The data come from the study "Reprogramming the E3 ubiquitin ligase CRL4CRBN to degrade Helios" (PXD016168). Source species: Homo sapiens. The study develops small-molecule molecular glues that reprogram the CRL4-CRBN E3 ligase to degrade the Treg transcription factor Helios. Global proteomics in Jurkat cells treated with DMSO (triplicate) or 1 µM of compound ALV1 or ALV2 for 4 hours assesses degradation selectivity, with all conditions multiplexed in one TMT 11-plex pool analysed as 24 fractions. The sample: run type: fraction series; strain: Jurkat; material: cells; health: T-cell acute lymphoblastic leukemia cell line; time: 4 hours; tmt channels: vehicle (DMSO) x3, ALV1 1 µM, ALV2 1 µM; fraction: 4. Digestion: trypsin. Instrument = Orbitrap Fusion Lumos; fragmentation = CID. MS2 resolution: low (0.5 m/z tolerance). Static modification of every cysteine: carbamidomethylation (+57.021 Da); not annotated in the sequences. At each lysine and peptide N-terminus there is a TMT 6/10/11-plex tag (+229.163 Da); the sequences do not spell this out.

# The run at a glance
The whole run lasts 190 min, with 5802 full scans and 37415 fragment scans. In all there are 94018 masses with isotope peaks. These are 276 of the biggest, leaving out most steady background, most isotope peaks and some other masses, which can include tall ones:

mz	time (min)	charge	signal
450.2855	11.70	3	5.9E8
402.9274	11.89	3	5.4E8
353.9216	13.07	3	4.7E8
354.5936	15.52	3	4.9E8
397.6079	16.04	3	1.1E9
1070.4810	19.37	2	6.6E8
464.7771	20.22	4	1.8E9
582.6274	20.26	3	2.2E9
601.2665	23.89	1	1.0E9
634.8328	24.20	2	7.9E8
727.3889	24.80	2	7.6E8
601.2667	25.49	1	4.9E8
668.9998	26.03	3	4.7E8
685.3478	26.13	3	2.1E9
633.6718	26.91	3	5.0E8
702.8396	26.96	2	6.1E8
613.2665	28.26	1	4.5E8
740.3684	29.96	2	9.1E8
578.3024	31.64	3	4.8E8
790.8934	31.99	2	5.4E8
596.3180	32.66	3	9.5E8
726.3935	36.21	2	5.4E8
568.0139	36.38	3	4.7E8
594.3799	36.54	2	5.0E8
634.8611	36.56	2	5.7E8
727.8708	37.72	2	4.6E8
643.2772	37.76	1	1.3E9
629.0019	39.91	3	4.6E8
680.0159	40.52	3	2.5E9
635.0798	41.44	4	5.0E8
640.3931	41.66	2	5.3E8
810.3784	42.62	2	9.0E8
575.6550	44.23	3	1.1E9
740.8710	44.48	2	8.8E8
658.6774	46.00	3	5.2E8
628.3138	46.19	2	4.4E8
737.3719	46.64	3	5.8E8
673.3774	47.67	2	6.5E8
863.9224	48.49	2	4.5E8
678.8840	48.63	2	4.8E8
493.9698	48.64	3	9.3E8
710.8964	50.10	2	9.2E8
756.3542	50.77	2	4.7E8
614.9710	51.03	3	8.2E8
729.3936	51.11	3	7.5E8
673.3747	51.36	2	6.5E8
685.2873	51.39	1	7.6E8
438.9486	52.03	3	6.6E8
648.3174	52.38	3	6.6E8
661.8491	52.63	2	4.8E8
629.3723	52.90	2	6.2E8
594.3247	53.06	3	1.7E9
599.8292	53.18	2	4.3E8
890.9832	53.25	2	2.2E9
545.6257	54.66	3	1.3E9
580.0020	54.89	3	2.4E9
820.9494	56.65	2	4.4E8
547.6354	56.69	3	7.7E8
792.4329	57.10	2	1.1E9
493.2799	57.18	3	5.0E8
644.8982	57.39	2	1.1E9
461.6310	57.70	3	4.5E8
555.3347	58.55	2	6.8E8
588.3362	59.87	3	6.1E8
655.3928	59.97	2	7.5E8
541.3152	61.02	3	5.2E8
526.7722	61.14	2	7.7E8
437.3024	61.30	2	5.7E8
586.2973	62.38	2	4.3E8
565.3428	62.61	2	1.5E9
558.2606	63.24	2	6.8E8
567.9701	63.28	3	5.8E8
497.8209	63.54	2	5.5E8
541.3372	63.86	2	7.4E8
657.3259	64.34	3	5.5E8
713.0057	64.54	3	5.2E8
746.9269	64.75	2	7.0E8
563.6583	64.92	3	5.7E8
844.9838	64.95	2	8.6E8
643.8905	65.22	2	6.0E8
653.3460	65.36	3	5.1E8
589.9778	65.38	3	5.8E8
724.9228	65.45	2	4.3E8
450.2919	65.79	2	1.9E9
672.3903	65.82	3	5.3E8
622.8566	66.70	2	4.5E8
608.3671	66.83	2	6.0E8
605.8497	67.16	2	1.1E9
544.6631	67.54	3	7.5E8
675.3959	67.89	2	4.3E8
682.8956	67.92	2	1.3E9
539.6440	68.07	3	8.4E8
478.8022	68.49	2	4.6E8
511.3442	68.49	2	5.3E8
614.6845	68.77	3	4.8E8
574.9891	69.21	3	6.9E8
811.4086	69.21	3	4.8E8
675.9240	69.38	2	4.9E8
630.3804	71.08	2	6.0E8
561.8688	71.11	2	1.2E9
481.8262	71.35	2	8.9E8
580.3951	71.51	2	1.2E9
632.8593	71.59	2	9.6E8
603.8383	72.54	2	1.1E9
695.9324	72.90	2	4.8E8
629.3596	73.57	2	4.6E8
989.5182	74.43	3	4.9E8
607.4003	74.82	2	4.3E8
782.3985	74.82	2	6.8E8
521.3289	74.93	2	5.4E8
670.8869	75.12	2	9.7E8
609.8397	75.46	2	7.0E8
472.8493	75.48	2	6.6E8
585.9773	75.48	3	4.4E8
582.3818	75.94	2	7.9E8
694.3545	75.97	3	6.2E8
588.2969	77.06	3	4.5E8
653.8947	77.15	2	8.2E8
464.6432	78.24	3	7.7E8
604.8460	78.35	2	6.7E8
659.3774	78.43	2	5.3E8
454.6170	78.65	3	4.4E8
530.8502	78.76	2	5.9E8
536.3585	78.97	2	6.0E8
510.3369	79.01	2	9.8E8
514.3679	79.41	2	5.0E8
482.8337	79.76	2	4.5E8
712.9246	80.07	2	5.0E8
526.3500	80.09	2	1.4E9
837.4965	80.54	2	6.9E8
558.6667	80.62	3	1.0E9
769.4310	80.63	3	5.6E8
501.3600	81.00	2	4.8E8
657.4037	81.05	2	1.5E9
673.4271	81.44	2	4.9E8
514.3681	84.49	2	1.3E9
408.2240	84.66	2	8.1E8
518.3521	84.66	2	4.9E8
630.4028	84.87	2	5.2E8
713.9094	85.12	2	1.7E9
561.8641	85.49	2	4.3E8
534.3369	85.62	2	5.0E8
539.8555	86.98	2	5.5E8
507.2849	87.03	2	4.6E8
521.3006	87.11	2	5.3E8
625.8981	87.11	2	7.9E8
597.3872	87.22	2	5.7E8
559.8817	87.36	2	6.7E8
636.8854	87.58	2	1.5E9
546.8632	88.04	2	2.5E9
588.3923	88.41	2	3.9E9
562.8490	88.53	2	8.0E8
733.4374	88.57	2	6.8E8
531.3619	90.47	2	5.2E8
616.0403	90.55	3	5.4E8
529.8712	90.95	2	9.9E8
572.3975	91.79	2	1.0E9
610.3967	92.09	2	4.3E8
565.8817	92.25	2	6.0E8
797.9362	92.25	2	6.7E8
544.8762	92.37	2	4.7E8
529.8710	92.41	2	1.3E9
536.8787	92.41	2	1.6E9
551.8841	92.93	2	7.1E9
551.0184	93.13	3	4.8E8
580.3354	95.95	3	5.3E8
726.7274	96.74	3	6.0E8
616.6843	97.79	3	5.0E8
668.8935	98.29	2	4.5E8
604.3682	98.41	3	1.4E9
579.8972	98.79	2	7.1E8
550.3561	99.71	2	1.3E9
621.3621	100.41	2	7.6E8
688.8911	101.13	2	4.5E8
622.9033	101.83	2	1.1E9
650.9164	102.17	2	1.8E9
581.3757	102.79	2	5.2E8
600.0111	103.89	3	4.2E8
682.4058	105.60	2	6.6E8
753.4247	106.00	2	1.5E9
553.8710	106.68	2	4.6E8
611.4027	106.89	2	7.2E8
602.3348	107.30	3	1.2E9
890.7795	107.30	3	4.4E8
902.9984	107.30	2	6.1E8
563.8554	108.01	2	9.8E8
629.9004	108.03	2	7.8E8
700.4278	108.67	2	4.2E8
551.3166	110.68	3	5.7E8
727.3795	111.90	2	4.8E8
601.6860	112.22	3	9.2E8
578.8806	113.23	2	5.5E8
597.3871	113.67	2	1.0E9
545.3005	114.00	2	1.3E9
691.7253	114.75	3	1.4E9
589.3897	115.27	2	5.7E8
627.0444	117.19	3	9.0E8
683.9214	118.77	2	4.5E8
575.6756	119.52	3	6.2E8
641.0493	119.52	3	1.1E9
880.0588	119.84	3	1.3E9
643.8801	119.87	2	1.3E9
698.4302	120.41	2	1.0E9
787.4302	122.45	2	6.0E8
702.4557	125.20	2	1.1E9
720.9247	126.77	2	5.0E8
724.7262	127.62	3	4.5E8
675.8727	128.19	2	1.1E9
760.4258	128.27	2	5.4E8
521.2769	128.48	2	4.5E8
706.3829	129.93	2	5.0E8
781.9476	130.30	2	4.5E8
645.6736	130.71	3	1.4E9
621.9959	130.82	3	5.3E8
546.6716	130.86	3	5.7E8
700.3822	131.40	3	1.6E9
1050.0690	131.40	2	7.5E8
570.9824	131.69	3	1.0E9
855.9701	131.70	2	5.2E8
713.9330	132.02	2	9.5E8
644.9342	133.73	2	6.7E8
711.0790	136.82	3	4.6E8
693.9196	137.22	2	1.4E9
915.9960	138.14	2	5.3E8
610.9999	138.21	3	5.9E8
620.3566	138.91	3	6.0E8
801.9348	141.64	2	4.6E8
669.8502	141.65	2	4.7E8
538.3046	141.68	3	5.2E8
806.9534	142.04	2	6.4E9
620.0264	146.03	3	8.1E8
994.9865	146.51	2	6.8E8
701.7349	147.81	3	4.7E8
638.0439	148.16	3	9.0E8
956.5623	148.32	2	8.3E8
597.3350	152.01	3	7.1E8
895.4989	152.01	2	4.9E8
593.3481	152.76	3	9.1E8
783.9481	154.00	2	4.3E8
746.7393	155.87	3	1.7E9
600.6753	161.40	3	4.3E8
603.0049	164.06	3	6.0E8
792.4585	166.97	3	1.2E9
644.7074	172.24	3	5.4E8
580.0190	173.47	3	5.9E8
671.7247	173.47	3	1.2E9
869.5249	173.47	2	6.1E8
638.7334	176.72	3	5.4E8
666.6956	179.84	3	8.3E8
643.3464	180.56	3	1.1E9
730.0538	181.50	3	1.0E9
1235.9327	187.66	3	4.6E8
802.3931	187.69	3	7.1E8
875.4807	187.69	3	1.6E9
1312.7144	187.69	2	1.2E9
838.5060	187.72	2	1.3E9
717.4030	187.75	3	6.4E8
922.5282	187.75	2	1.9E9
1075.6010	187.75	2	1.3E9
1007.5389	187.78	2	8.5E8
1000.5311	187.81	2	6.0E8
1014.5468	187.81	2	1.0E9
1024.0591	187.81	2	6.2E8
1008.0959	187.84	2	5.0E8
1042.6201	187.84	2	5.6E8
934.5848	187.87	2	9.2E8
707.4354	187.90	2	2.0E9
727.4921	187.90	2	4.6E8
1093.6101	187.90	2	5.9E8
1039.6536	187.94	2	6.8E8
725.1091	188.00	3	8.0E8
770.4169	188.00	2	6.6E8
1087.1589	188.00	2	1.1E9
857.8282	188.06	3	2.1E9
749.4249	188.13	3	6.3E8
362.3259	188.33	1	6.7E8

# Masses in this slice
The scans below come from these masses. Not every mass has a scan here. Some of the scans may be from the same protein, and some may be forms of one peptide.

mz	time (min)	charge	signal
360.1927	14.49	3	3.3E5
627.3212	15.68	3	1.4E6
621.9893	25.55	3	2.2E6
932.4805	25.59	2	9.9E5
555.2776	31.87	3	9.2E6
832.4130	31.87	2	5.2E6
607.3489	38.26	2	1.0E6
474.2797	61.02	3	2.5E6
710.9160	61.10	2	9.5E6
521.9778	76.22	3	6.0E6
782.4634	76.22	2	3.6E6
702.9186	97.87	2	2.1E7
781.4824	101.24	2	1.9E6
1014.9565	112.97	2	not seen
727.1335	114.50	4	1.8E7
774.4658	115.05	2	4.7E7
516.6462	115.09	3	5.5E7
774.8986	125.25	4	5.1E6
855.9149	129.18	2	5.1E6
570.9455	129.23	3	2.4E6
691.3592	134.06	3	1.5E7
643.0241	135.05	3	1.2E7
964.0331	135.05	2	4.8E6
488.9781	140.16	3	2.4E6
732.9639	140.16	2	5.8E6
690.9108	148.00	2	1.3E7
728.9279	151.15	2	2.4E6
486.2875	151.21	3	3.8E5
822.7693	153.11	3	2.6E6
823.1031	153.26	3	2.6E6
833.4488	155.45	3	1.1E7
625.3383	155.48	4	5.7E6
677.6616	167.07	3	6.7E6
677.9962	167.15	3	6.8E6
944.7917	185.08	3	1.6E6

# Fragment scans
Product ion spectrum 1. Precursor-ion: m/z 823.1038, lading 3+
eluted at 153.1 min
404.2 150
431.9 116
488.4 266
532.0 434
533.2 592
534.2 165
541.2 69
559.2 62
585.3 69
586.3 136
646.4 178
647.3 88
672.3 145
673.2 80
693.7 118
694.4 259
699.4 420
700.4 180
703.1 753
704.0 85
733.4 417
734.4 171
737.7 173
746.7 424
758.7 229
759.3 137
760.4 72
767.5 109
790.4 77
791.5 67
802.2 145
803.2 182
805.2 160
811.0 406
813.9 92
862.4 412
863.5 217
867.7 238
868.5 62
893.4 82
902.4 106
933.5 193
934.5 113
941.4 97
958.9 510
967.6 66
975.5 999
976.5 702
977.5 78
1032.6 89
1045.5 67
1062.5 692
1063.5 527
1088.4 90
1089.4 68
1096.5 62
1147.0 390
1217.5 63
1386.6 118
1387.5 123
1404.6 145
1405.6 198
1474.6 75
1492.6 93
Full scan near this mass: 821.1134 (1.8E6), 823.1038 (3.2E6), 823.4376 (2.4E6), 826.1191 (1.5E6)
Best candidate: EGAVLYISPSGTELSSLEQTR picked at isotope +1 (firm, 99%)
Peaks accounted for: y3+ (404.2) | b6++ (431.9) | b7++ (488.4) | y9++ or b8++ (532.0) | y4+ (533.2) | y4+ 13C (534.2) | b4+ (586.3) | y5+ (646.4) | y5+ 13C (647.3) | b5+ (699.4) | b5+ 13C (700.4) | b12++ or y13++ (703.1) | y6+ (733.4) | y6+ 13C (734.4) | y14++ (746.7) | b13++ (767.5) | y15++ (803.2) | b6+ (862.4) | b6+ 13C (863.5) | b15++ (867.7) | y8+ (933.5) | y8+ 13C (934.5) | y17++ (941.4) | b17++ (967.6) | b7+ (975.5) | b7+ 13C (976.5) | y9+ (1062.5) | y9+ 13C (1063.5) | b20++ (1147.0) | y13-H2O+ or b12-H2O+ (1386.6) | y13+ (1404.6) | y14-NH3+ (1474.6)

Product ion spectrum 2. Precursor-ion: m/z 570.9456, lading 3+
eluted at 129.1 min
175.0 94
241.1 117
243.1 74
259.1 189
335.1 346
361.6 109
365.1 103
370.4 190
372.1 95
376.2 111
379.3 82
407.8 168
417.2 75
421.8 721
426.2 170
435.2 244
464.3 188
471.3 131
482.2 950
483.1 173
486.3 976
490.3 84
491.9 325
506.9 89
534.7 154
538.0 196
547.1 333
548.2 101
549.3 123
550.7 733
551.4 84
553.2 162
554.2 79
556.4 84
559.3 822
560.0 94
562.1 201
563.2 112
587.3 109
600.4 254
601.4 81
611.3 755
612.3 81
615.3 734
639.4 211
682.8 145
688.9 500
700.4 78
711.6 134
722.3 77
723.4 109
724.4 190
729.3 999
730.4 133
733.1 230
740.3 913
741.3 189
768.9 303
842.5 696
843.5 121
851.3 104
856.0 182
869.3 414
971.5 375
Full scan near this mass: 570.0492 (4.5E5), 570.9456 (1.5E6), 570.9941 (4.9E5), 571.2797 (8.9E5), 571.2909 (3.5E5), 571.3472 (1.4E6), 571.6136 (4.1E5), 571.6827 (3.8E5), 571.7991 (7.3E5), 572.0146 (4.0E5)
Best candidate: QLEELEEEFCR (firm, 99%)
Peaks accounted for: y1+ (175.0) | y2+ (335.1) | b5++ (421.8) | y6++ (435.2) | b2+ (471.3) | y3+ (482.2) | y3+ 13C (483.1) | b6++ (486.3) | y7++ (491.9) | b7++ (550.7) | y8++ (556.4) | b3+ (600.4) | b3+ 13C (601.4) | y4+ (611.3) | y4+ 13C (612.3) | b8++ (615.3) | b9++ (688.9) | y5-H2O+ (722.3) | b4+ (729.3) | b4+ 13C (730.4) | y5+ (740.3) | y5+ 13C (741.3) | b10++ (768.9) | b5+ (842.5) | b5+ 13C (843.5) | y6-H2O+ (851.3) | y6+ (869.3) | b6+ (971.5)

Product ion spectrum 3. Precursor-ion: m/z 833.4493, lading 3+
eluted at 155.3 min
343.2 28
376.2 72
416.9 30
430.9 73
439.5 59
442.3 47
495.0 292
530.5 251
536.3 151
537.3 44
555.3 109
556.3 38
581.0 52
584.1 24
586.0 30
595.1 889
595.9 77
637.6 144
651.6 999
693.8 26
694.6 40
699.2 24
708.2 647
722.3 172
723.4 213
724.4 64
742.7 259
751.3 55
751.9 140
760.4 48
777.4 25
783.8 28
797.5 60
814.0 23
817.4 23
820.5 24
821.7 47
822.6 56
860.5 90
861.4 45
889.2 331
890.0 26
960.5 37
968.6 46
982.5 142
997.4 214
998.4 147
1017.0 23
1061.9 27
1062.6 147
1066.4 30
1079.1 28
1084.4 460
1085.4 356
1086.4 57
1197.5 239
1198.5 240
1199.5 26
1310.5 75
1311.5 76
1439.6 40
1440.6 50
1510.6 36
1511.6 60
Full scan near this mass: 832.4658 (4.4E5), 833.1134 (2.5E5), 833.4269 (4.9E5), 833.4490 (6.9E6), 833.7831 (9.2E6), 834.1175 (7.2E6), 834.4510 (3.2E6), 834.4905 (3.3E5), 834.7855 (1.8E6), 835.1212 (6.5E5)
Best candidate: IVIPAHQAEILSCDWCK (firm, 99%)
Peaks accounted for: b1+ (343.2) | y1+ (376.2) | b6++ (430.9) | b2+ (442.3) | b7++ (495.0) | b8++ (530.5) | y2+ (536.3) | b3+ (555.3) | b3+ 13C (556.3) | b9++ (595.1) | b10++ (651.6) | b11++ (708.2) | y3+ (722.3) | b5+ (723.4) | b5+ 13C (724.4) | b12-H2O++ or b12-NH3++ (742.7) | b12++ (751.9) | b6+ (860.5) | b6+ 13C (861.4) | b14++ (889.2) | b15++ (982.5) | y5+ (997.4) | y5+ 13C (998.4) | y6-H2O+ (1066.4) | y6+ (1084.4) | y6+ 13C (1085.4) | y7+ (1197.5) | y8+ (1310.5) | y8+ 13C (1311.5) | y9+ (1439.6) | y10+ (1510.6)

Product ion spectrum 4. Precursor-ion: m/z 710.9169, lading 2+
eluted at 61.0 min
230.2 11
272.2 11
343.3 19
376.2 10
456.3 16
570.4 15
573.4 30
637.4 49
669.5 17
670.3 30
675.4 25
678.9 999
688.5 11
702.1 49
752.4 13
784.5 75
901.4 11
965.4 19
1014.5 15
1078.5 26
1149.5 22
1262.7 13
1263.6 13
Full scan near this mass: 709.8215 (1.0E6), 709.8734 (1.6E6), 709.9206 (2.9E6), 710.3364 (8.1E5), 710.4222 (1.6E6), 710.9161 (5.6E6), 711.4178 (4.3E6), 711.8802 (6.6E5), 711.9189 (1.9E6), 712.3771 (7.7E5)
Best candidate: ILNVDNM[Oxidation]K (firm, 99%)
Peaks accounted for: b1+ (343.3) | y1+ (376.2) | b2+ (456.3) | b3+ (570.4) | y3+ (637.4) | b4+ (669.5) | precursor-H2O++ (702.1) | b5+ (784.5) | y7+ (1078.5)

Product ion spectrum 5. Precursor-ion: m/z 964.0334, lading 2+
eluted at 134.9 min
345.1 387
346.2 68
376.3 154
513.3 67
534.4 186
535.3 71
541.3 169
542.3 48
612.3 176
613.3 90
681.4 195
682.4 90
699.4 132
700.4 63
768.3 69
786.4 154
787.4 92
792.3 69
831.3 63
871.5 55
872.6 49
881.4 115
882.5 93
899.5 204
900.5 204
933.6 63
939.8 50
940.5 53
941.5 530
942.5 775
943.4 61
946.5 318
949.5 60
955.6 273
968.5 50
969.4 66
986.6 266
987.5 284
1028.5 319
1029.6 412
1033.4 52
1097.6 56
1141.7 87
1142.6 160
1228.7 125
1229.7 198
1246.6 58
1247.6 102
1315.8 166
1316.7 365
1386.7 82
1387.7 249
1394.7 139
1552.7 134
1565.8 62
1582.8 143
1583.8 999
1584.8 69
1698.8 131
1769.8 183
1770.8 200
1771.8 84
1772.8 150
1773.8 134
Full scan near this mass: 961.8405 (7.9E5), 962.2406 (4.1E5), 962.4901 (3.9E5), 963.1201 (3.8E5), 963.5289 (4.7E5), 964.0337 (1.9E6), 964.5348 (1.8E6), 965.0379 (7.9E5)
Best candidate: DPVASSLSPYFGTK (firm, 99%)
Peaks accounted for: b1+ (345.1) | y1+ (376.3) | a3+ (513.3) | y3+ (534.4) | y3+ 13C (535.3) | b3+ (541.3) | b3+ 13C (542.3) | b4+ (612.3) | b4+ 13C (613.3) | y4+ or b5-H2O+ (681.4) | b5+ (699.4) | b5+ 13C (700.4) | b6-H2O+ (768.3) | b6+ (786.4) | b6+ 13C (787.4) | a7+ (871.5) | b7-H2O+ (881.4) | b7+ (899.5) | y6+ (941.5) | b8-H2O+ (968.5) | b8+ (986.6) | y7+ (1028.5) | y8+ (1141.7) | y9+ (1228.7) | b10+ (1246.6) | y10+ (1315.8) | y11+ (1386.7) | y13-NH3+ (1565.8) | y13+ (1582.8)

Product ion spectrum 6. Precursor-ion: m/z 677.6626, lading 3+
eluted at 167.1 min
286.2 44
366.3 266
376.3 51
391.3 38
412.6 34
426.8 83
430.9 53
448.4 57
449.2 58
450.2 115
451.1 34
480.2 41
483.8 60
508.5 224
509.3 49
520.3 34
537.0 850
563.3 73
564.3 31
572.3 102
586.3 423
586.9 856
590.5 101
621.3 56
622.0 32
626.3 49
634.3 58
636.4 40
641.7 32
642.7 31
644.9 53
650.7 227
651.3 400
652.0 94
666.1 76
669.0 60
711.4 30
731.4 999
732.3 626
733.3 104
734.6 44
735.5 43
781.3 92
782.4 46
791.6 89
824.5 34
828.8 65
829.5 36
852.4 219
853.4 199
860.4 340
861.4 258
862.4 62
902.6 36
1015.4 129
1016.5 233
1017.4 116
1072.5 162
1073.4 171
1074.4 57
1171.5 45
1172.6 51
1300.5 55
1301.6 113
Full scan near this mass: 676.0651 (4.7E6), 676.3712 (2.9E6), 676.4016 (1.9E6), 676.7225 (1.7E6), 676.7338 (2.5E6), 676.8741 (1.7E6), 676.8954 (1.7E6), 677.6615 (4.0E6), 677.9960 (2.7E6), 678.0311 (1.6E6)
Best candidate: CFLMAYGVEPALCDR (firm, 99%)
Peaks accounted for: y6++ (366.3) | b5++ (426.8) | y7++ (430.9) | y3+ (450.2) | y3+ 13C (451.1) | y8++ (480.2) | y9++ or b6++ (508.5) | b7++ (537.0) | y4+ (563.3) | y4+ 13C (564.3) | b8++ (586.3) | y10++ (590.5) | y5+ (634.3) | b9++ (651.3) | y6+ (731.4) | b4+ (781.3) | b12++ (791.6) | b5+ (852.4) | y7+ (860.4) | b6+ (1015.4) | y9+ (1016.5) | y9+ 13C (1017.4) | b7+ (1072.5) | b8+ (1171.5) | b9+ (1300.5)

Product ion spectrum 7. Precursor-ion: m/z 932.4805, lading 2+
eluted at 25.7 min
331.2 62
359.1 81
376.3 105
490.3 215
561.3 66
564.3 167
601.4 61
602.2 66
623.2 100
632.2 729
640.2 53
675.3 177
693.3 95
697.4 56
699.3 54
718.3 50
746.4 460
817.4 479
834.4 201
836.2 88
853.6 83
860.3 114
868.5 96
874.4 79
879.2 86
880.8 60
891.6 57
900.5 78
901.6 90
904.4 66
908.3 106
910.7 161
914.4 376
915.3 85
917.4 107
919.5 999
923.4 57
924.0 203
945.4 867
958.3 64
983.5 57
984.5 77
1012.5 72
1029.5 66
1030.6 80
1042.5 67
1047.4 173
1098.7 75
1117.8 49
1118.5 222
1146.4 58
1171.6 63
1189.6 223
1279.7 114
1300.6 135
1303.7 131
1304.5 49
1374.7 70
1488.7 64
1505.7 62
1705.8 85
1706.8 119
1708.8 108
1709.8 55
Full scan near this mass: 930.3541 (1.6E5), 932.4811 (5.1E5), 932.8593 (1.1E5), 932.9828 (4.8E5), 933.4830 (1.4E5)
Best candidate: EMANAAQPEESTK (firm, 99%)
Peaks accounted for: a1+ (331.2) | b1+ (359.1) | y1+ (376.3) | b2+ (490.3) | b3+ (561.3) | y3+ (564.3) | b4+ (675.3) | y4+ (693.3) | a5+ (718.3) | b5+ (746.4) | b6+ (817.4) | y6-H2O+ (901.6) | a7+ (917.4) | y6+ (919.5) | precursor-H2O++ (923.4) | b7+ (945.4) | y7-H2O+ (1029.5) | y7-NH3+ (1030.6) | b8+ (1042.5) | y7+ (1047.4) | y8+ (1118.5) | y9+ (1189.6) | b10+ (1300.6) | y10+ (1303.7) | y10+ 13C (1304.5) | y11+ (1374.7) | y12+ (1505.7)

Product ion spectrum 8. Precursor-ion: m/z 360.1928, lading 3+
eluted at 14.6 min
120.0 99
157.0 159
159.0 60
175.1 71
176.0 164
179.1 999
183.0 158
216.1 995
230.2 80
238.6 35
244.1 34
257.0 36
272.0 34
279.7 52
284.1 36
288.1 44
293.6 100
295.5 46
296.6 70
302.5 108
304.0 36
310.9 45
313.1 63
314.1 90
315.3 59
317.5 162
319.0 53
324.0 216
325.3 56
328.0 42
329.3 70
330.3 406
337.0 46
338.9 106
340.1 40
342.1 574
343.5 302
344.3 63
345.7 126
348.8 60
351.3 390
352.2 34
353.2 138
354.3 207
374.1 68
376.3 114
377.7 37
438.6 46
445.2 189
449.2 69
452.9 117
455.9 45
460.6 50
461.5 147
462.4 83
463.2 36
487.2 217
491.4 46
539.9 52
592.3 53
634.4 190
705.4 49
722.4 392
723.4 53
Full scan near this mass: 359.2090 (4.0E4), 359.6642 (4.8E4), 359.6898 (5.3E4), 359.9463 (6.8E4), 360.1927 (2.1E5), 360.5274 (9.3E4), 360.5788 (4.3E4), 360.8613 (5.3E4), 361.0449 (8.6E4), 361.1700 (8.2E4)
Best candidate: SAVCGGAAR picked at isotope +1 (tentative, 60%)
Peaks accounted for: y5++ (216.1) | y3+ or b1+ (317.5) | y7++ (345.7) | b5++ (353.2) | precursor-H2O+++ (354.3)

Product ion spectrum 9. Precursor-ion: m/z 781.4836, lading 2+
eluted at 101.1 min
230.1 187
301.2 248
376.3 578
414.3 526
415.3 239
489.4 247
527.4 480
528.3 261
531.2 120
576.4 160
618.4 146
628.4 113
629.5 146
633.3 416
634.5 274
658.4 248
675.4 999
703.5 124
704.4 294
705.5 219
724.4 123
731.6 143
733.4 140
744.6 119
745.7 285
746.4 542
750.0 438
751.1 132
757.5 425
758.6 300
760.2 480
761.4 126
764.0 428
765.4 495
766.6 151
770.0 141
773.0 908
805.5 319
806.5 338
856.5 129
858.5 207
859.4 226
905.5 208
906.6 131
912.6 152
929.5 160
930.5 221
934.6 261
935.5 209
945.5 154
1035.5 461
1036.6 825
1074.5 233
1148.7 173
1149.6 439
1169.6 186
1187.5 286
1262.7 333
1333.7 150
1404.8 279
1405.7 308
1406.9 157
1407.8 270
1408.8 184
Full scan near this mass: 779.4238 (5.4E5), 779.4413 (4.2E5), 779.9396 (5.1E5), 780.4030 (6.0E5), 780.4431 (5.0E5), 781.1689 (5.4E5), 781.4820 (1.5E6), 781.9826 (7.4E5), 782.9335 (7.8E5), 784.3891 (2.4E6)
Best candidate: ALITETAGSLK (firm, 99%)
Peaks accounted for: b1+ (301.2) | y1+ (376.3) | b2+ (414.3) | y2+ (489.4) | b3+ (527.4) | y3+ (576.4) | b4+ (628.4) | y4+ (633.3) | y5+ (704.4) | b5+ (757.5) | y6+ (805.5) | b6+ (858.5) | b7+ (929.5) | y7+ (934.6) | y8+ (1035.5) | y9+ (1148.7)

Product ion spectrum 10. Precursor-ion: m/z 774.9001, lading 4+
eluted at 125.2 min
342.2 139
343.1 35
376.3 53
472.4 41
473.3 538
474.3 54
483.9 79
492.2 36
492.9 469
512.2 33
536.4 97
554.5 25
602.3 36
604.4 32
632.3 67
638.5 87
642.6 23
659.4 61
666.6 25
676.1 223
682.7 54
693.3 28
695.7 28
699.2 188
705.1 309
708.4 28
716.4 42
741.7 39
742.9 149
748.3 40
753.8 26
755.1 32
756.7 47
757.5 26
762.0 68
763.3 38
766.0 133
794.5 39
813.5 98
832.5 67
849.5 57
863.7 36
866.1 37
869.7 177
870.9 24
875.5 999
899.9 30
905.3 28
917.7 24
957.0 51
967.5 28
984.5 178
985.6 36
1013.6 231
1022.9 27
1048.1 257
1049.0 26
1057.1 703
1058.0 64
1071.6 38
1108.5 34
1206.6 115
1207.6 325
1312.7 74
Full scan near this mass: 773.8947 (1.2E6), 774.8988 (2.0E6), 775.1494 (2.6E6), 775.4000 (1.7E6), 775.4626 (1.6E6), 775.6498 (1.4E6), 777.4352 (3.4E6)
Best candidate: FN[Deamidated]GGGHINHSIFWTNLSPNGGGEPK (good, 90%); else FNGGGHIN[Deamidated]HSIFWTNLSPNGGGEPK (speculative, 5%)
Peaks accounted for, taking the likeliest candidate: y1+ (376.3) | y2+ (473.3) | b2+ (492.2) | y8++ (492.9) | y9++ (536.4) | y3+ (602.3) | b15+++ (638.5) | y4+ (659.4) | b16+++ (676.1) | b17+++ (705.1) | y5+ (716.4) | b21+++ (813.5) | b13++ (849.5) | b23+++ (875.5) | b15++ (957.0) | y8+ (984.5) | y8+ 13C (985.6) | b16++ (1013.6) | b17-H2O++ (1048.1) | b17++ (1057.1) | y9+ (1071.6) | b23++ (1312.7)

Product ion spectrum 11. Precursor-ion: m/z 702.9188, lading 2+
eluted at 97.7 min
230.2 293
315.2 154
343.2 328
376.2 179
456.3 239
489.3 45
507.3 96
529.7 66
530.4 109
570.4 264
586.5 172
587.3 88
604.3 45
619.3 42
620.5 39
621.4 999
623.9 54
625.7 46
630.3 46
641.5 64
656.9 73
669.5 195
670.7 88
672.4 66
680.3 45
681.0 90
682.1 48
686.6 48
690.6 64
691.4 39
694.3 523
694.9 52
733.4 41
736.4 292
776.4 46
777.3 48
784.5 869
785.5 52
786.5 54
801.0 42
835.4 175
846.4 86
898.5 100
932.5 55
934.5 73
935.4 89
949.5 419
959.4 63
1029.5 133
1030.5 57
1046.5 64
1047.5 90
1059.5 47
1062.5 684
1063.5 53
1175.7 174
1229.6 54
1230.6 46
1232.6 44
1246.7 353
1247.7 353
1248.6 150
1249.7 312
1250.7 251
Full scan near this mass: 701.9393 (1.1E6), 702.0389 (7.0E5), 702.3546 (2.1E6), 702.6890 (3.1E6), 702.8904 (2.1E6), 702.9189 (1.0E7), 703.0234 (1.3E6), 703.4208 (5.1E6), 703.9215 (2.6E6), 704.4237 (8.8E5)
Against scan 4, this peptide measures about 16.00 Da lighter. Shared peaks include that scan's b1+, b2+, b3+, b4+, b5+ and y1+. Moved by the same mass: scan 4's y3+ to 621.4, y7+ to 1062.5.
Best candidate: ILNVDNMK (firm, 99%)
Peaks accounted for: a1+ (315.2) | b1+ (343.2) | y1+ (376.2) | b2+ (456.3) | y2-H2O+ (489.3) | y2+ (507.3) | b3+ (570.4) | y3-NH3+ (604.3) | y3+ (621.4) | a4+ (641.5) | b4+ (669.5) | precursor-H2O++ (694.3) | y4+ (736.4) | b5+ (784.5) | b5+ 13C (785.5) | y5+ (835.4) | b6+ (898.5) | y6-NH3+ (932.5) | y6+ (949.5) | b7+ (1029.5) | b7+ 13C (1030.5) | y7+ (1062.5) | y7+ 13C (1063.5)

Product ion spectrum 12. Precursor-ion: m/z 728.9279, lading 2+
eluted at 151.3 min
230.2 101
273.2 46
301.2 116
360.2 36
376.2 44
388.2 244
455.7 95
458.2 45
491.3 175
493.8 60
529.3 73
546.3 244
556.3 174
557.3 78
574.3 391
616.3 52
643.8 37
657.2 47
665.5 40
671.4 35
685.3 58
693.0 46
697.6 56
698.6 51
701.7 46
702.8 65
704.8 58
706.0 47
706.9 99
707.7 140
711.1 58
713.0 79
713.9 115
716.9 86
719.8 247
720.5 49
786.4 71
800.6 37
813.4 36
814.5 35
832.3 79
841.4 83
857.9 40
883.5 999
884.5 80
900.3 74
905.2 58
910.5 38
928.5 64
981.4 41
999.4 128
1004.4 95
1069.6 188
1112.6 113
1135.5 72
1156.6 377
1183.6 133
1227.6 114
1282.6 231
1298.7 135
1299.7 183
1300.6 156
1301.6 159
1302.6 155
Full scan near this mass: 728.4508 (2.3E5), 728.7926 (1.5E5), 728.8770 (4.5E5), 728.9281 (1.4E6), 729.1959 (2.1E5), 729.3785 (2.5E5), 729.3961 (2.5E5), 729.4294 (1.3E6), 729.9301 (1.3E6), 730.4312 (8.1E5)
Best candidate: ASWPGLSALAVR (firm, 99%)
Peaks accounted for: a1+ (273.2) | b1+ (301.2) | a2+ (360.2) | b2+ (388.2) | y4+ (458.2) | y5+ (529.3) | a3+ (546.3) | b3-H2O+ (556.3) | b3-H2O+ 13C (557.3) | b3+ (574.3) | y6+ (616.3) | b4+ (671.4) | precursor-H2O++ (719.8) | y8+ (786.4) | b6+ (841.4) | y9+ (883.5) | y9+ 13C (884.5) | b7-H2O+ (910.5) | b7+ (928.5) | b8-H2O+ (981.4) | b8+ (999.4) | y10+ (1069.6) | b9+ (1112.6) | y11+ (1156.6) | b10+ (1183.6) | b11+ (1282.6)

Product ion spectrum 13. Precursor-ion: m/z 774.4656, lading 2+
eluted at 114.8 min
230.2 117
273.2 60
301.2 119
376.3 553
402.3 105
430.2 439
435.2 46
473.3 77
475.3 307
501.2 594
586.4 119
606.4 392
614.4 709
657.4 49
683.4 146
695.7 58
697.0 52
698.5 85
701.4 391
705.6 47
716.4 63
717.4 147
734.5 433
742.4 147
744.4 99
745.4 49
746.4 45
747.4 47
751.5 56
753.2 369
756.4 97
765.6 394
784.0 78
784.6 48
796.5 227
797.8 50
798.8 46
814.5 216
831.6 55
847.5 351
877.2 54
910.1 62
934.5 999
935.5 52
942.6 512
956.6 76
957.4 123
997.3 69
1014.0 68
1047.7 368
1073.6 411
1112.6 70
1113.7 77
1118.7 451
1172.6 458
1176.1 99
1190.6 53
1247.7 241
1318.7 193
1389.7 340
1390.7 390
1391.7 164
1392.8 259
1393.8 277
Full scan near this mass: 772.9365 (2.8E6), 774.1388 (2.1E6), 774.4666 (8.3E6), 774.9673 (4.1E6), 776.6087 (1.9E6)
Best candidate: AEAISLQMVK (firm, 99%)
Peaks accounted for: a1+ (273.2) | b1+ (301.2) | y1+ (376.3) | a2+ (402.3) | b2+ (430.2) | a3+ (473.3) | y2+ (475.3) | b3+ (501.2) | a4+ (586.4) | y3+ (606.4) | b4+ (614.4) | b5-H2O+ (683.4) | b5+ (701.4) | y4-H2O+ (716.4) | y4-NH3+ (717.4) | y4+ (734.5) | precursor-H2O++ (765.6) | b6-H2O+ (796.5) | b6+ (814.5) | y5+ (847.5) | y6+ (934.5) | y6+ 13C (935.5) | b7+ (942.6) | y7+ (1047.7) | b8+ (1073.6) | y8+ (1118.7) | b9+ (1172.6) | y9+ (1247.7)

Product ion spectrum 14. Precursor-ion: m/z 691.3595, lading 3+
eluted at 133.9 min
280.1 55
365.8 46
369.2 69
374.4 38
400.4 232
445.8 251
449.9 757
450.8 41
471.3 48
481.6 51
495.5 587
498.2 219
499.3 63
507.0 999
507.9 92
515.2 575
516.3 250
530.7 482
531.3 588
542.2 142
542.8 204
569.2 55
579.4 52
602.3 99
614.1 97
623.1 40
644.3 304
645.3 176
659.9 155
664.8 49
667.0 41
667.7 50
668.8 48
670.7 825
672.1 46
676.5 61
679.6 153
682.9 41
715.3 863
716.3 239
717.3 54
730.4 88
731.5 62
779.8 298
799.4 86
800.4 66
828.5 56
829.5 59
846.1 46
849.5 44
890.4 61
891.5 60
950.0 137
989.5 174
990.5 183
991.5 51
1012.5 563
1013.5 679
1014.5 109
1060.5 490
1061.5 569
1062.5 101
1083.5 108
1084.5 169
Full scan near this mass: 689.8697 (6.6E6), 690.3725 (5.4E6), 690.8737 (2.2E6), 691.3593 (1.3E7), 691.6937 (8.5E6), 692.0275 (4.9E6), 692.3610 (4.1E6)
Best candidate: VAAMQCVAPSIAEPGWR (firm, 99%)
Peaks accounted for: b6++ (445.8) | b3+ (471.3) | y9++ (507.0) | y4+ (515.2) | y4+ 13C (516.3) | b8++ (530.7) | y10++ (542.2) | b9++ (579.4) | b4+ (602.3) | y5+ (644.3) | b11++ (679.6) | y6+ (715.3) | y6+ 13C (716.3) | b5+ (730.4) | b13++ (779.8) | b6+ (890.4) | b7+ (989.5) | y9+ (1012.5) | b8+ (1060.5) | y10+ (1083.5)

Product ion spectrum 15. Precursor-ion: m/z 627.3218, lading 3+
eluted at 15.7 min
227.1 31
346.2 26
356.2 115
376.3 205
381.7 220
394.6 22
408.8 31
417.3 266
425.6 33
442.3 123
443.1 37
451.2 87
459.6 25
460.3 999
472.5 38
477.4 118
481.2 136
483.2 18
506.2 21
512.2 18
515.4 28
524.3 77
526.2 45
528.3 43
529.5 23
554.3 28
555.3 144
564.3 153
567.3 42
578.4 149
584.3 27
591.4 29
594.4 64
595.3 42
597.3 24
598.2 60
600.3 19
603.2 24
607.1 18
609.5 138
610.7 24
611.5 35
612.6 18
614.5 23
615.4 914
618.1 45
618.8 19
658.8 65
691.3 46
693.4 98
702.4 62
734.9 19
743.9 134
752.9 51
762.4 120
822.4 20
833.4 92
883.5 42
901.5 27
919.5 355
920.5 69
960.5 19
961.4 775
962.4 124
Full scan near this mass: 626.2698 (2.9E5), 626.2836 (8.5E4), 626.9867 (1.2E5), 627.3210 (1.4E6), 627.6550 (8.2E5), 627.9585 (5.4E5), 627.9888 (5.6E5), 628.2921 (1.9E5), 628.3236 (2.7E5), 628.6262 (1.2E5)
Against scan 7, the neutral mass is about 16.00 Da heavier. Shared peaks include that scan's y1+, y3+, y4+ and y6+. Shifted by that mass: that scan's b2+ to 506.2, b4+ to 691.3, b5+ to 762.4, b6+ to 833.4, b7+ to 961.4.
Best candidate: EM[Oxidation]ANAAQPEESTK (firm, 99%)
Peaks accounted for: y1+ (376.3) | b5++ (381.7) | b6++ (417.3) | y6-H2O++ (451.2) | y6++ (460.3) | y2+ (477.4) | b7++ (481.2) | b2+ (506.2) | y7++ (524.3) | y3+ (564.3) | b9++ (594.4) | b10++ (658.8) | b4+ (691.3) | y4+ (693.4) | b11++ (702.4) | b12-H2O++ (743.9) | b5+ (762.4) | y5+ (822.4) | b6+ (833.4) | y6-H2O+ (901.5) | y6+ (919.5) | y6+ 13C (920.5) | b7+ (961.4) | b7+ 13C (962.4)

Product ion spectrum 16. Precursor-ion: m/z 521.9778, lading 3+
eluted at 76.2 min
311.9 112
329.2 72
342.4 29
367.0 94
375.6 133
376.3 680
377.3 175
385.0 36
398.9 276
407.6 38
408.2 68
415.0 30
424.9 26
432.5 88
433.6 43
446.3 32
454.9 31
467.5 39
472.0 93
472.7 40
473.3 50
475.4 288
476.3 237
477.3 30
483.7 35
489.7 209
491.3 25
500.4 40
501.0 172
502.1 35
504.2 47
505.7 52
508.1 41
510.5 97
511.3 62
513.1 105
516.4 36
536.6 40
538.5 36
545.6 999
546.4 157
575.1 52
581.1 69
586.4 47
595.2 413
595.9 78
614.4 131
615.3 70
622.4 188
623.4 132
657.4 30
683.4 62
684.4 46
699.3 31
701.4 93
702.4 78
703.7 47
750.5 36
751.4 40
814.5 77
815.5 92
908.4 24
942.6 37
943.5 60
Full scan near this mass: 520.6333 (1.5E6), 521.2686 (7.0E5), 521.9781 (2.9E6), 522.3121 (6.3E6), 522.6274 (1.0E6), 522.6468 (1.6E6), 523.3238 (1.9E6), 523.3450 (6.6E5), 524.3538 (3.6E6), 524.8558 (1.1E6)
Compared with scan 13, the neutral mass is about 15.99 Da heavier. The peaks in common include that scan's b4+, b5+, b6+, b7+, y1+ and y2+. Shifted by that mass: scan 13's y3+ to 622.4, y4+ to 750.5.
Best candidate: AEAISLQM[Oxidation]VK (firm, 99%)
Peaks accounted for: y3++ (311.9) | y1+ (376.3) | y1+ 13C (377.3) | b6-H2O++ (398.9) | y5++ (432.5) | b7++ (472.0) | a3+ (473.3) | y2+ (475.4) | b8++ (545.6) | b9++ (595.2) | b4+ (614.4) | b4+ 13C (615.3) | y3+ (622.4) | b5-H2O+ (683.4) | b5+ (701.4) | y4+ (750.5) | b6+ (814.5) | b7+ (942.6)

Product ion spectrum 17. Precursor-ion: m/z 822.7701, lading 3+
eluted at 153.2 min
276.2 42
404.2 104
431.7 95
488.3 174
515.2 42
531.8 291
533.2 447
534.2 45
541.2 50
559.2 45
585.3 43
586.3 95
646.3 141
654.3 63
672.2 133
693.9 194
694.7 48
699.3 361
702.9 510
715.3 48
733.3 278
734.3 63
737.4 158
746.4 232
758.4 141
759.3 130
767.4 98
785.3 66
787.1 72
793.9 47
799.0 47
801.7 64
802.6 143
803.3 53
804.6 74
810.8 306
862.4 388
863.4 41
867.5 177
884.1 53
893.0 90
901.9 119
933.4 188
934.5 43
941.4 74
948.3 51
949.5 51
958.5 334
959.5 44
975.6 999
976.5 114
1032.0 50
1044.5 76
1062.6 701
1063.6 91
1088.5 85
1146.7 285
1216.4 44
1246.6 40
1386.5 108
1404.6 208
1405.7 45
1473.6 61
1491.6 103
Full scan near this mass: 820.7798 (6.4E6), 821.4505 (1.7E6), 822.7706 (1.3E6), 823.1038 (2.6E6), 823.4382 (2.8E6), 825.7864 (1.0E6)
Best candidate: EGAVLYISPSGTELSSLEQTR (firm, 99%)
Peaks accounted for: y2+ (276.2) | y3+ (404.2) | b6++ (431.7) | b7++ (488.3) | y4-H2O+ (515.2) | y9++ or b8++ (531.8) | y4+ (533.2) | y4+ 13C (534.2) | b4+ (586.3) | y5+ (646.3) | y12++ (654.3) | b12-H2O++ or y13-H2O++ (693.9) | b5+ (699.3) | y13++ or b12++ (702.9) | y6-H2O+ (715.3) | y6+ (733.3) | y6+ 13C (734.3) | y14-H2O++ (737.4) | y14++ (746.4) | b13-H2O++ (758.4) | b13++ (767.4) | y15-H2O++ (793.9) | b6+ (862.4) | b6+ 13C (863.4) | b15++ (867.5) | b16-H2O++ (901.9) | y8+ (933.4) | y8+ 13C (934.5) | y17++ (941.4) | b17-H2O++ (958.5) | b7+ (975.6) | b7+ 13C (976.5) | b18++ (1032.0) | b8+ or y9+ (1062.6) | b20++ (1146.7) | b10+ (1246.6) | y13+ or b12+ (1404.6) | y14+ (1491.6)

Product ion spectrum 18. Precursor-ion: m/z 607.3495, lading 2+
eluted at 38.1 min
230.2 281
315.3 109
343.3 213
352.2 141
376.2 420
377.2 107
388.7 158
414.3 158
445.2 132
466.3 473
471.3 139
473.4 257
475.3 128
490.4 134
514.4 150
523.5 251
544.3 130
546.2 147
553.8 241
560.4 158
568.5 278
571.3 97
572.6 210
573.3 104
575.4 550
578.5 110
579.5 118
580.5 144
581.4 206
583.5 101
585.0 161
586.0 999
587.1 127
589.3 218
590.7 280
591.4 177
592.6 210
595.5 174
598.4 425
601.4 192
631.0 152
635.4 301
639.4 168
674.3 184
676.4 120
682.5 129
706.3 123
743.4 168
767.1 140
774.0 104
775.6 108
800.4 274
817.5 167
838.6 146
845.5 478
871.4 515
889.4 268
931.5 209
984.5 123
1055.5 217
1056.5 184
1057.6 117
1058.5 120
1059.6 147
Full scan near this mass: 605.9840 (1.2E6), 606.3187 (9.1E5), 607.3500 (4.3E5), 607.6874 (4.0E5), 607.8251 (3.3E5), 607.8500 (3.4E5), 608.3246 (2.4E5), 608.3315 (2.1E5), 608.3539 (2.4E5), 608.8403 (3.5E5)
Best candidate: LAGPGGYPPR (firm, 99%)
Peaks accounted for: a1+ (315.3) | b1+ (343.3) | b2+ (414.3) | b3+ (471.3) | y5+ (589.3) | precursor-H2O++ (598.4) | b6+ (682.5) | y7+ (743.4) | y8+ (800.4) | b7+ (845.5) | y9+ (871.4)

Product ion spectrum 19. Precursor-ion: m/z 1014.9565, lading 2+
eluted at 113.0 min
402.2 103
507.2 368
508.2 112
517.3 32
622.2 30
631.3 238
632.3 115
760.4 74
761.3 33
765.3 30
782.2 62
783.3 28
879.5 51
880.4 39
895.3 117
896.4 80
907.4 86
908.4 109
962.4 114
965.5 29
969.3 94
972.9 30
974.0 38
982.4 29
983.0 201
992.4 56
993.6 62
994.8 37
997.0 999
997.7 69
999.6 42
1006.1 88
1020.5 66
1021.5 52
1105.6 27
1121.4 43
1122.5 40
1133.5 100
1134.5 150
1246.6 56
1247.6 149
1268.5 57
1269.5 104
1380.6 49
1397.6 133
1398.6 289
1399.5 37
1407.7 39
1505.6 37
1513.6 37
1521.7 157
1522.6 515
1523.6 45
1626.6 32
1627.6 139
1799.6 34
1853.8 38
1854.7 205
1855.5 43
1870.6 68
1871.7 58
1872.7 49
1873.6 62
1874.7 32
Best candidate: GDNDEFLLLCDGCDR picked at isotope +1 (good, 95%)
Peaks accounted for: b2+ (402.2) | y4+ (507.2) | y4+ 13C (508.2) | y5+ (622.2) | b4+ (631.3) | b4+ 13C (632.3) | b5+ (760.4) | b5+ 13C (761.3) | y6-NH3+ (765.3) | y6+ (782.2) | y6+ 13C (783.3) | a6+ (879.5) | y7+ (895.3) | y7+ 13C (896.4) | b6+ (907.4) | a7+ (992.4) | b7+ (1020.5) | b7+ 13C (1021.5) | a8+ (1105.6) | y9+ (1121.4) | b8+ (1133.5) | b9+ (1246.6) | y10+ (1268.5) | y11-NH3+ (1380.6) | y11+ (1397.6) | b11+ (1521.7) | y13+ (1626.6) | b14+ (1853.8)

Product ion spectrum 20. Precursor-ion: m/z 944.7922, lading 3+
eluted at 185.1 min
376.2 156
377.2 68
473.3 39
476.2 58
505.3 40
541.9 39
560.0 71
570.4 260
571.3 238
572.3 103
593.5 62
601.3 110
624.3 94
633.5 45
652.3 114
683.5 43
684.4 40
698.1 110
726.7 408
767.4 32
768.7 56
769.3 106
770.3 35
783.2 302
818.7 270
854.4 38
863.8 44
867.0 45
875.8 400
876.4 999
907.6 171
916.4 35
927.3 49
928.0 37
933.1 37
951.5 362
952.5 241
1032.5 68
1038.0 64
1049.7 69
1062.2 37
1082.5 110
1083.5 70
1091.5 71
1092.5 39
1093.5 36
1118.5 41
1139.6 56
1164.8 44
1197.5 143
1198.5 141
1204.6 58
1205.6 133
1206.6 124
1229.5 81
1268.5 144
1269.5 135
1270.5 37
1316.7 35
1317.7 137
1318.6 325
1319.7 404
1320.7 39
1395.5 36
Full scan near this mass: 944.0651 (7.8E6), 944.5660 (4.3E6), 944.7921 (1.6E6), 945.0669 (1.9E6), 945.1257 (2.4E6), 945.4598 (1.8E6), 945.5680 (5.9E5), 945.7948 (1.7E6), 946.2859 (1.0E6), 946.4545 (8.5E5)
Best candidate: HYAPFASDFEGIADMPSDFEK (firm, 99%)
Peaks accounted for: y1+ (376.2) | y6++ (476.2) | y2+ (505.3) | y7++ (541.9) | b3+ (601.3) | b9-H2O++ (624.3) | y3+ (652.3) | b10++ (698.1) | b11++ (726.7) | y4+ (767.4) | b12++ (783.2) | b13++ (818.7) | y5+ (854.4) | b14++ (875.8) | b6+ (916.4) | y6+ (951.5) | y6+ 13C (952.5) | y7+ (1082.5) | y7+ 13C (1083.5) | b8+ (1118.5) | y8+ (1197.5) | b20++ (1229.5) | y9+ (1268.5) | y9+ 13C (1269.5)

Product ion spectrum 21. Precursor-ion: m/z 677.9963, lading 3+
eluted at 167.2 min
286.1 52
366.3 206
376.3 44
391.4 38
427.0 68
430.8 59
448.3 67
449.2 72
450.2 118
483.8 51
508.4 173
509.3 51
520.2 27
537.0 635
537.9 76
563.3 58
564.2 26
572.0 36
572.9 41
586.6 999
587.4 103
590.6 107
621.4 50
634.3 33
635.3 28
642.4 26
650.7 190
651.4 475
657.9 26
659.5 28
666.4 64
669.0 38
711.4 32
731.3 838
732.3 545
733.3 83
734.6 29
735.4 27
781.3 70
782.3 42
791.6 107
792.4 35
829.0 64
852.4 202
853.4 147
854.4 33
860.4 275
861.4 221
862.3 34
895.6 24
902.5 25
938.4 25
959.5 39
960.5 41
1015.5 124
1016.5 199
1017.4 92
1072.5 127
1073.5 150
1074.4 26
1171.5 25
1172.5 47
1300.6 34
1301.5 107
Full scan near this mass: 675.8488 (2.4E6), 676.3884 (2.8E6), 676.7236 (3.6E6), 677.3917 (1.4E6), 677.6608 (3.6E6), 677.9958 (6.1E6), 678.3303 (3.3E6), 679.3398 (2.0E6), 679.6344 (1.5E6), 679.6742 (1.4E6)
Best candidate: CFLMAYGVEPALCDR picked at isotope +1 (firm, 99%)
Peaks accounted for: y6++ (366.3) | y7++ (430.8) | y3+ (450.2) | b6++ or y9++ (508.4) | b7++ (537.0) | y4+ (563.3) | y4+ 13C (564.2) | b8++ (586.6) | y10++ (590.6) | y5+ (634.3) | b9++ (650.7) | y6+ (731.3) | b4+ (781.3) | b12++ (791.6) | b5+ (852.4) | y7+ (860.4) | y8+ (959.5) | b6+ (1015.5) | y9+ (1016.5) | y9+ 13C (1017.4) | b7+ (1072.5) | b8+ (1171.5) | b9+ (1300.6)

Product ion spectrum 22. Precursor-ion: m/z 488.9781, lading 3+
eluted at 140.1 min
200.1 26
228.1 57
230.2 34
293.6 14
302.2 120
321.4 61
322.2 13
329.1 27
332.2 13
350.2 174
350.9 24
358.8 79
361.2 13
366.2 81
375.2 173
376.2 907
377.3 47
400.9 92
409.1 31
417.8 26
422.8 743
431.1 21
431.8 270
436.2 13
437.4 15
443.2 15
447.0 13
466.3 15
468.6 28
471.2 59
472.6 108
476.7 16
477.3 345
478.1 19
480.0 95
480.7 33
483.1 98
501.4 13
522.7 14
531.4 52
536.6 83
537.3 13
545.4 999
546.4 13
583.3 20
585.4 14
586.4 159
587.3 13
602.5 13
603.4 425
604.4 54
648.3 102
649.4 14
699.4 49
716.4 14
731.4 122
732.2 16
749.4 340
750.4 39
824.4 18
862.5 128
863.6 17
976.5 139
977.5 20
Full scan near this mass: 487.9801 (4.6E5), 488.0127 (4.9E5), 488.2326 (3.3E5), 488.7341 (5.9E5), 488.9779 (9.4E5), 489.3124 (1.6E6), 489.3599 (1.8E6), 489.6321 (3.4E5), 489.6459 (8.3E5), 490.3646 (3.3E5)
Best candidate: VATFTINIK (firm, 99%)
Peaks accounted for: y3++ (302.2) | b1+ (329.1) | y4-NH3++ or y4-H2O++ (350.2) | y4++ (358.8) | b5-H2O++ (366.2) | b5++ (375.2) | y1+ (376.2) | y1+ 13C (377.3) | b6-H2O++ (422.8) | b6++ (431.8) | y2-H2O+ (471.2) | b7-H2O++ (480.0) | b8-H2O++ (536.6) | b8++ (545.4) | y3-NH3+ (586.4) | y3-NH3+ 13C (587.3) | y3+ (603.4) | y3+ 13C (604.4) | b4+ (648.3) | b4+ 13C (649.4) | y4-NH3+ (699.4) | y4+ (716.4) | b5-H2O+ (731.4) | b5-H2O+ 13C (732.2) | b5+ (749.4) | b5+ 13C (750.4) | b6+ (862.5) | b6+ 13C (863.6) | b7+ (976.5) | b7+ 13C (977.5)

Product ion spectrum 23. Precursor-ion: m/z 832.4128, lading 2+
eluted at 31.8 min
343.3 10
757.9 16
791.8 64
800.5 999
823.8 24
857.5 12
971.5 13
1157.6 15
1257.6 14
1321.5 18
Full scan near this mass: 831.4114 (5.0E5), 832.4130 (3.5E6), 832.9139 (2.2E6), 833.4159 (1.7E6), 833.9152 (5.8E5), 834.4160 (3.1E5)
Best candidate: LSNNAQNWGM[Oxidation]QR (good, 90%)
Peaks accounted for: b1+ (343.3) | b6+ (857.5) | b7+ (971.5) | b8+ (1157.6) | y11+ (1321.5)

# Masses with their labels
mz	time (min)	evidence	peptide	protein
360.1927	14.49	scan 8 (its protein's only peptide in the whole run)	SAVCGGAAR picked at isotope +1 (uncertain)	PEX7, if the peptide is right (rests on one peptide)
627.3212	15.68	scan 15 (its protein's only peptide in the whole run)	EM[Oxidation]ANAAQPEESTK	ZC3H8 (rests on one peptide)
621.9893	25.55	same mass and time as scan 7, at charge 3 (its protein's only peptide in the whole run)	EMANAAQPEESTK	ZC3H8 (rests on one peptide)
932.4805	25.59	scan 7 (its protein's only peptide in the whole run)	EMANAAQPEESTK	ZC3H8 (rests on one peptide)
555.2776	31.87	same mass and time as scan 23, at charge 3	LSNNAQNWGM[Oxidation]QR	PAPSS1
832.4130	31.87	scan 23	LSNNAQNWGM[Oxidation]QR	PAPSS1
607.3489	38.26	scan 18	LAGPGGYPPR	XRN2
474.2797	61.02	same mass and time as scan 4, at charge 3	ILNVDNM[Oxidation]K	TBC1D15
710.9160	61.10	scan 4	ILNVDNM[Oxidation]K	TBC1D15
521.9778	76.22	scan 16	AEAISLQM[Oxidation]VK	TBC1D15
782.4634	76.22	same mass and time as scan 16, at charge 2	AEAISLQM[Oxidation]VK	TBC1D15
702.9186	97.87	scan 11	ILNVDNMK	TBC1D15
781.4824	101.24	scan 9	ALITETAGSLK	ARHGEF1
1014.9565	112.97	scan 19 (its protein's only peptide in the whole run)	GDNDEFLLLCDGCDR picked at isotope +1	BAZ2A (rests on one peptide)
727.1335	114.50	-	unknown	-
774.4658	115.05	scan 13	AEAISLQMVK	TBC1D15
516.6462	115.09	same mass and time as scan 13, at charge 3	AEAISLQMVK	TBC1D15
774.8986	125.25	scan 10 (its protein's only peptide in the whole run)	FN[Deamidated]GGGHINHSIFWTNLSPNGGGEPK (site uncertain)	SOD2 (rests on one peptide)
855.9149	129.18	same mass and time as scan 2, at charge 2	QLEELEEEFCR	ARHGEF1
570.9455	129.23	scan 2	QLEELEEEFCR	ARHGEF1
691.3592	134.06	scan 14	VAAMQCVAPSIAEPGWR	TRAPPC9
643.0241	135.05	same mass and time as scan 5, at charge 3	DPVASSLSPYFGTK	MINPP1
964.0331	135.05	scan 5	DPVASSLSPYFGTK	MINPP1
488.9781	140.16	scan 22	VATFTINIK	TRAPPC9
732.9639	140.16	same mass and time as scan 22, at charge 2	VATFTINIK	TRAPPC9
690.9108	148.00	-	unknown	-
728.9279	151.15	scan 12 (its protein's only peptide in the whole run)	ASWPGLSALAVR	ZBED4 (rests on one peptide)
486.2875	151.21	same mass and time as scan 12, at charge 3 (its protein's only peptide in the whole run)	ASWPGLSALAVR	ZBED4 (rests on one peptide)
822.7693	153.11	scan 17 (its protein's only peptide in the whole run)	EGAVLYISPSGTELSSLEQTR	MBD6 (rests on one peptide)
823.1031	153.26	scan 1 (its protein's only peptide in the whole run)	EGAVLYISPSGTELSSLEQTR picked at isotope +1	MBD6 (rests on one peptide)
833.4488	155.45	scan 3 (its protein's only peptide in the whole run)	IVIPAHQAEILSCDWCK	PEX7 (rests on one peptide)
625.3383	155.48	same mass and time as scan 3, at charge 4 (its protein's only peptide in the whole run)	IVIPAHQAEILSCDWCK	PEX7 (rests on one peptide)
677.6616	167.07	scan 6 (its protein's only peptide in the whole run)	CFLMAYGVEPALCDR	BAZ2A (rests on one peptide)
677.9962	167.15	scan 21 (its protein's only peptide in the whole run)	CFLMAYGVEPALCDR picked at isotope +1	BAZ2A (rests on one peptide)
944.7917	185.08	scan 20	HYAPFASDFEGIADMPSDFEK	XRN2

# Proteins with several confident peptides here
- Scans 2 and 9: 2 peptides of Rho guanine nucleotide exchange factor 1 (ARHGEF1, Q92888). These scans cover residues 753-763 and 883-893 of its 912 residues.
- Scans 4, 11, 13 and 16: 2 peptides of TBC1 domain family member 15 (TBC1D15, Q8TC07). These scans cover residues 332-339 and 607-616 of its 691 residues.
- Scans 6, 19 and 21: 2 peptides of Bromodomain adjacent to zinc finger domain protein 2A (BAZ2A, Q9UIF9). These scans cover residues 943-957 and 1685-1699 of its 1905 residues.
- Scans 14 and 22: 2 peptides of Trafficking protein particle complex subunit 9 (TRAPPC9, Q96Q05). These scans cover residues 410-426 and 785-793 of its 1148 residues.
- Scans 18 and 20: 2 peptides of 5'-3' exoribonuclease 2 (XRN2, Q9H0D6). These scans cover residues 567-587 and 912-921 of its 950 residues.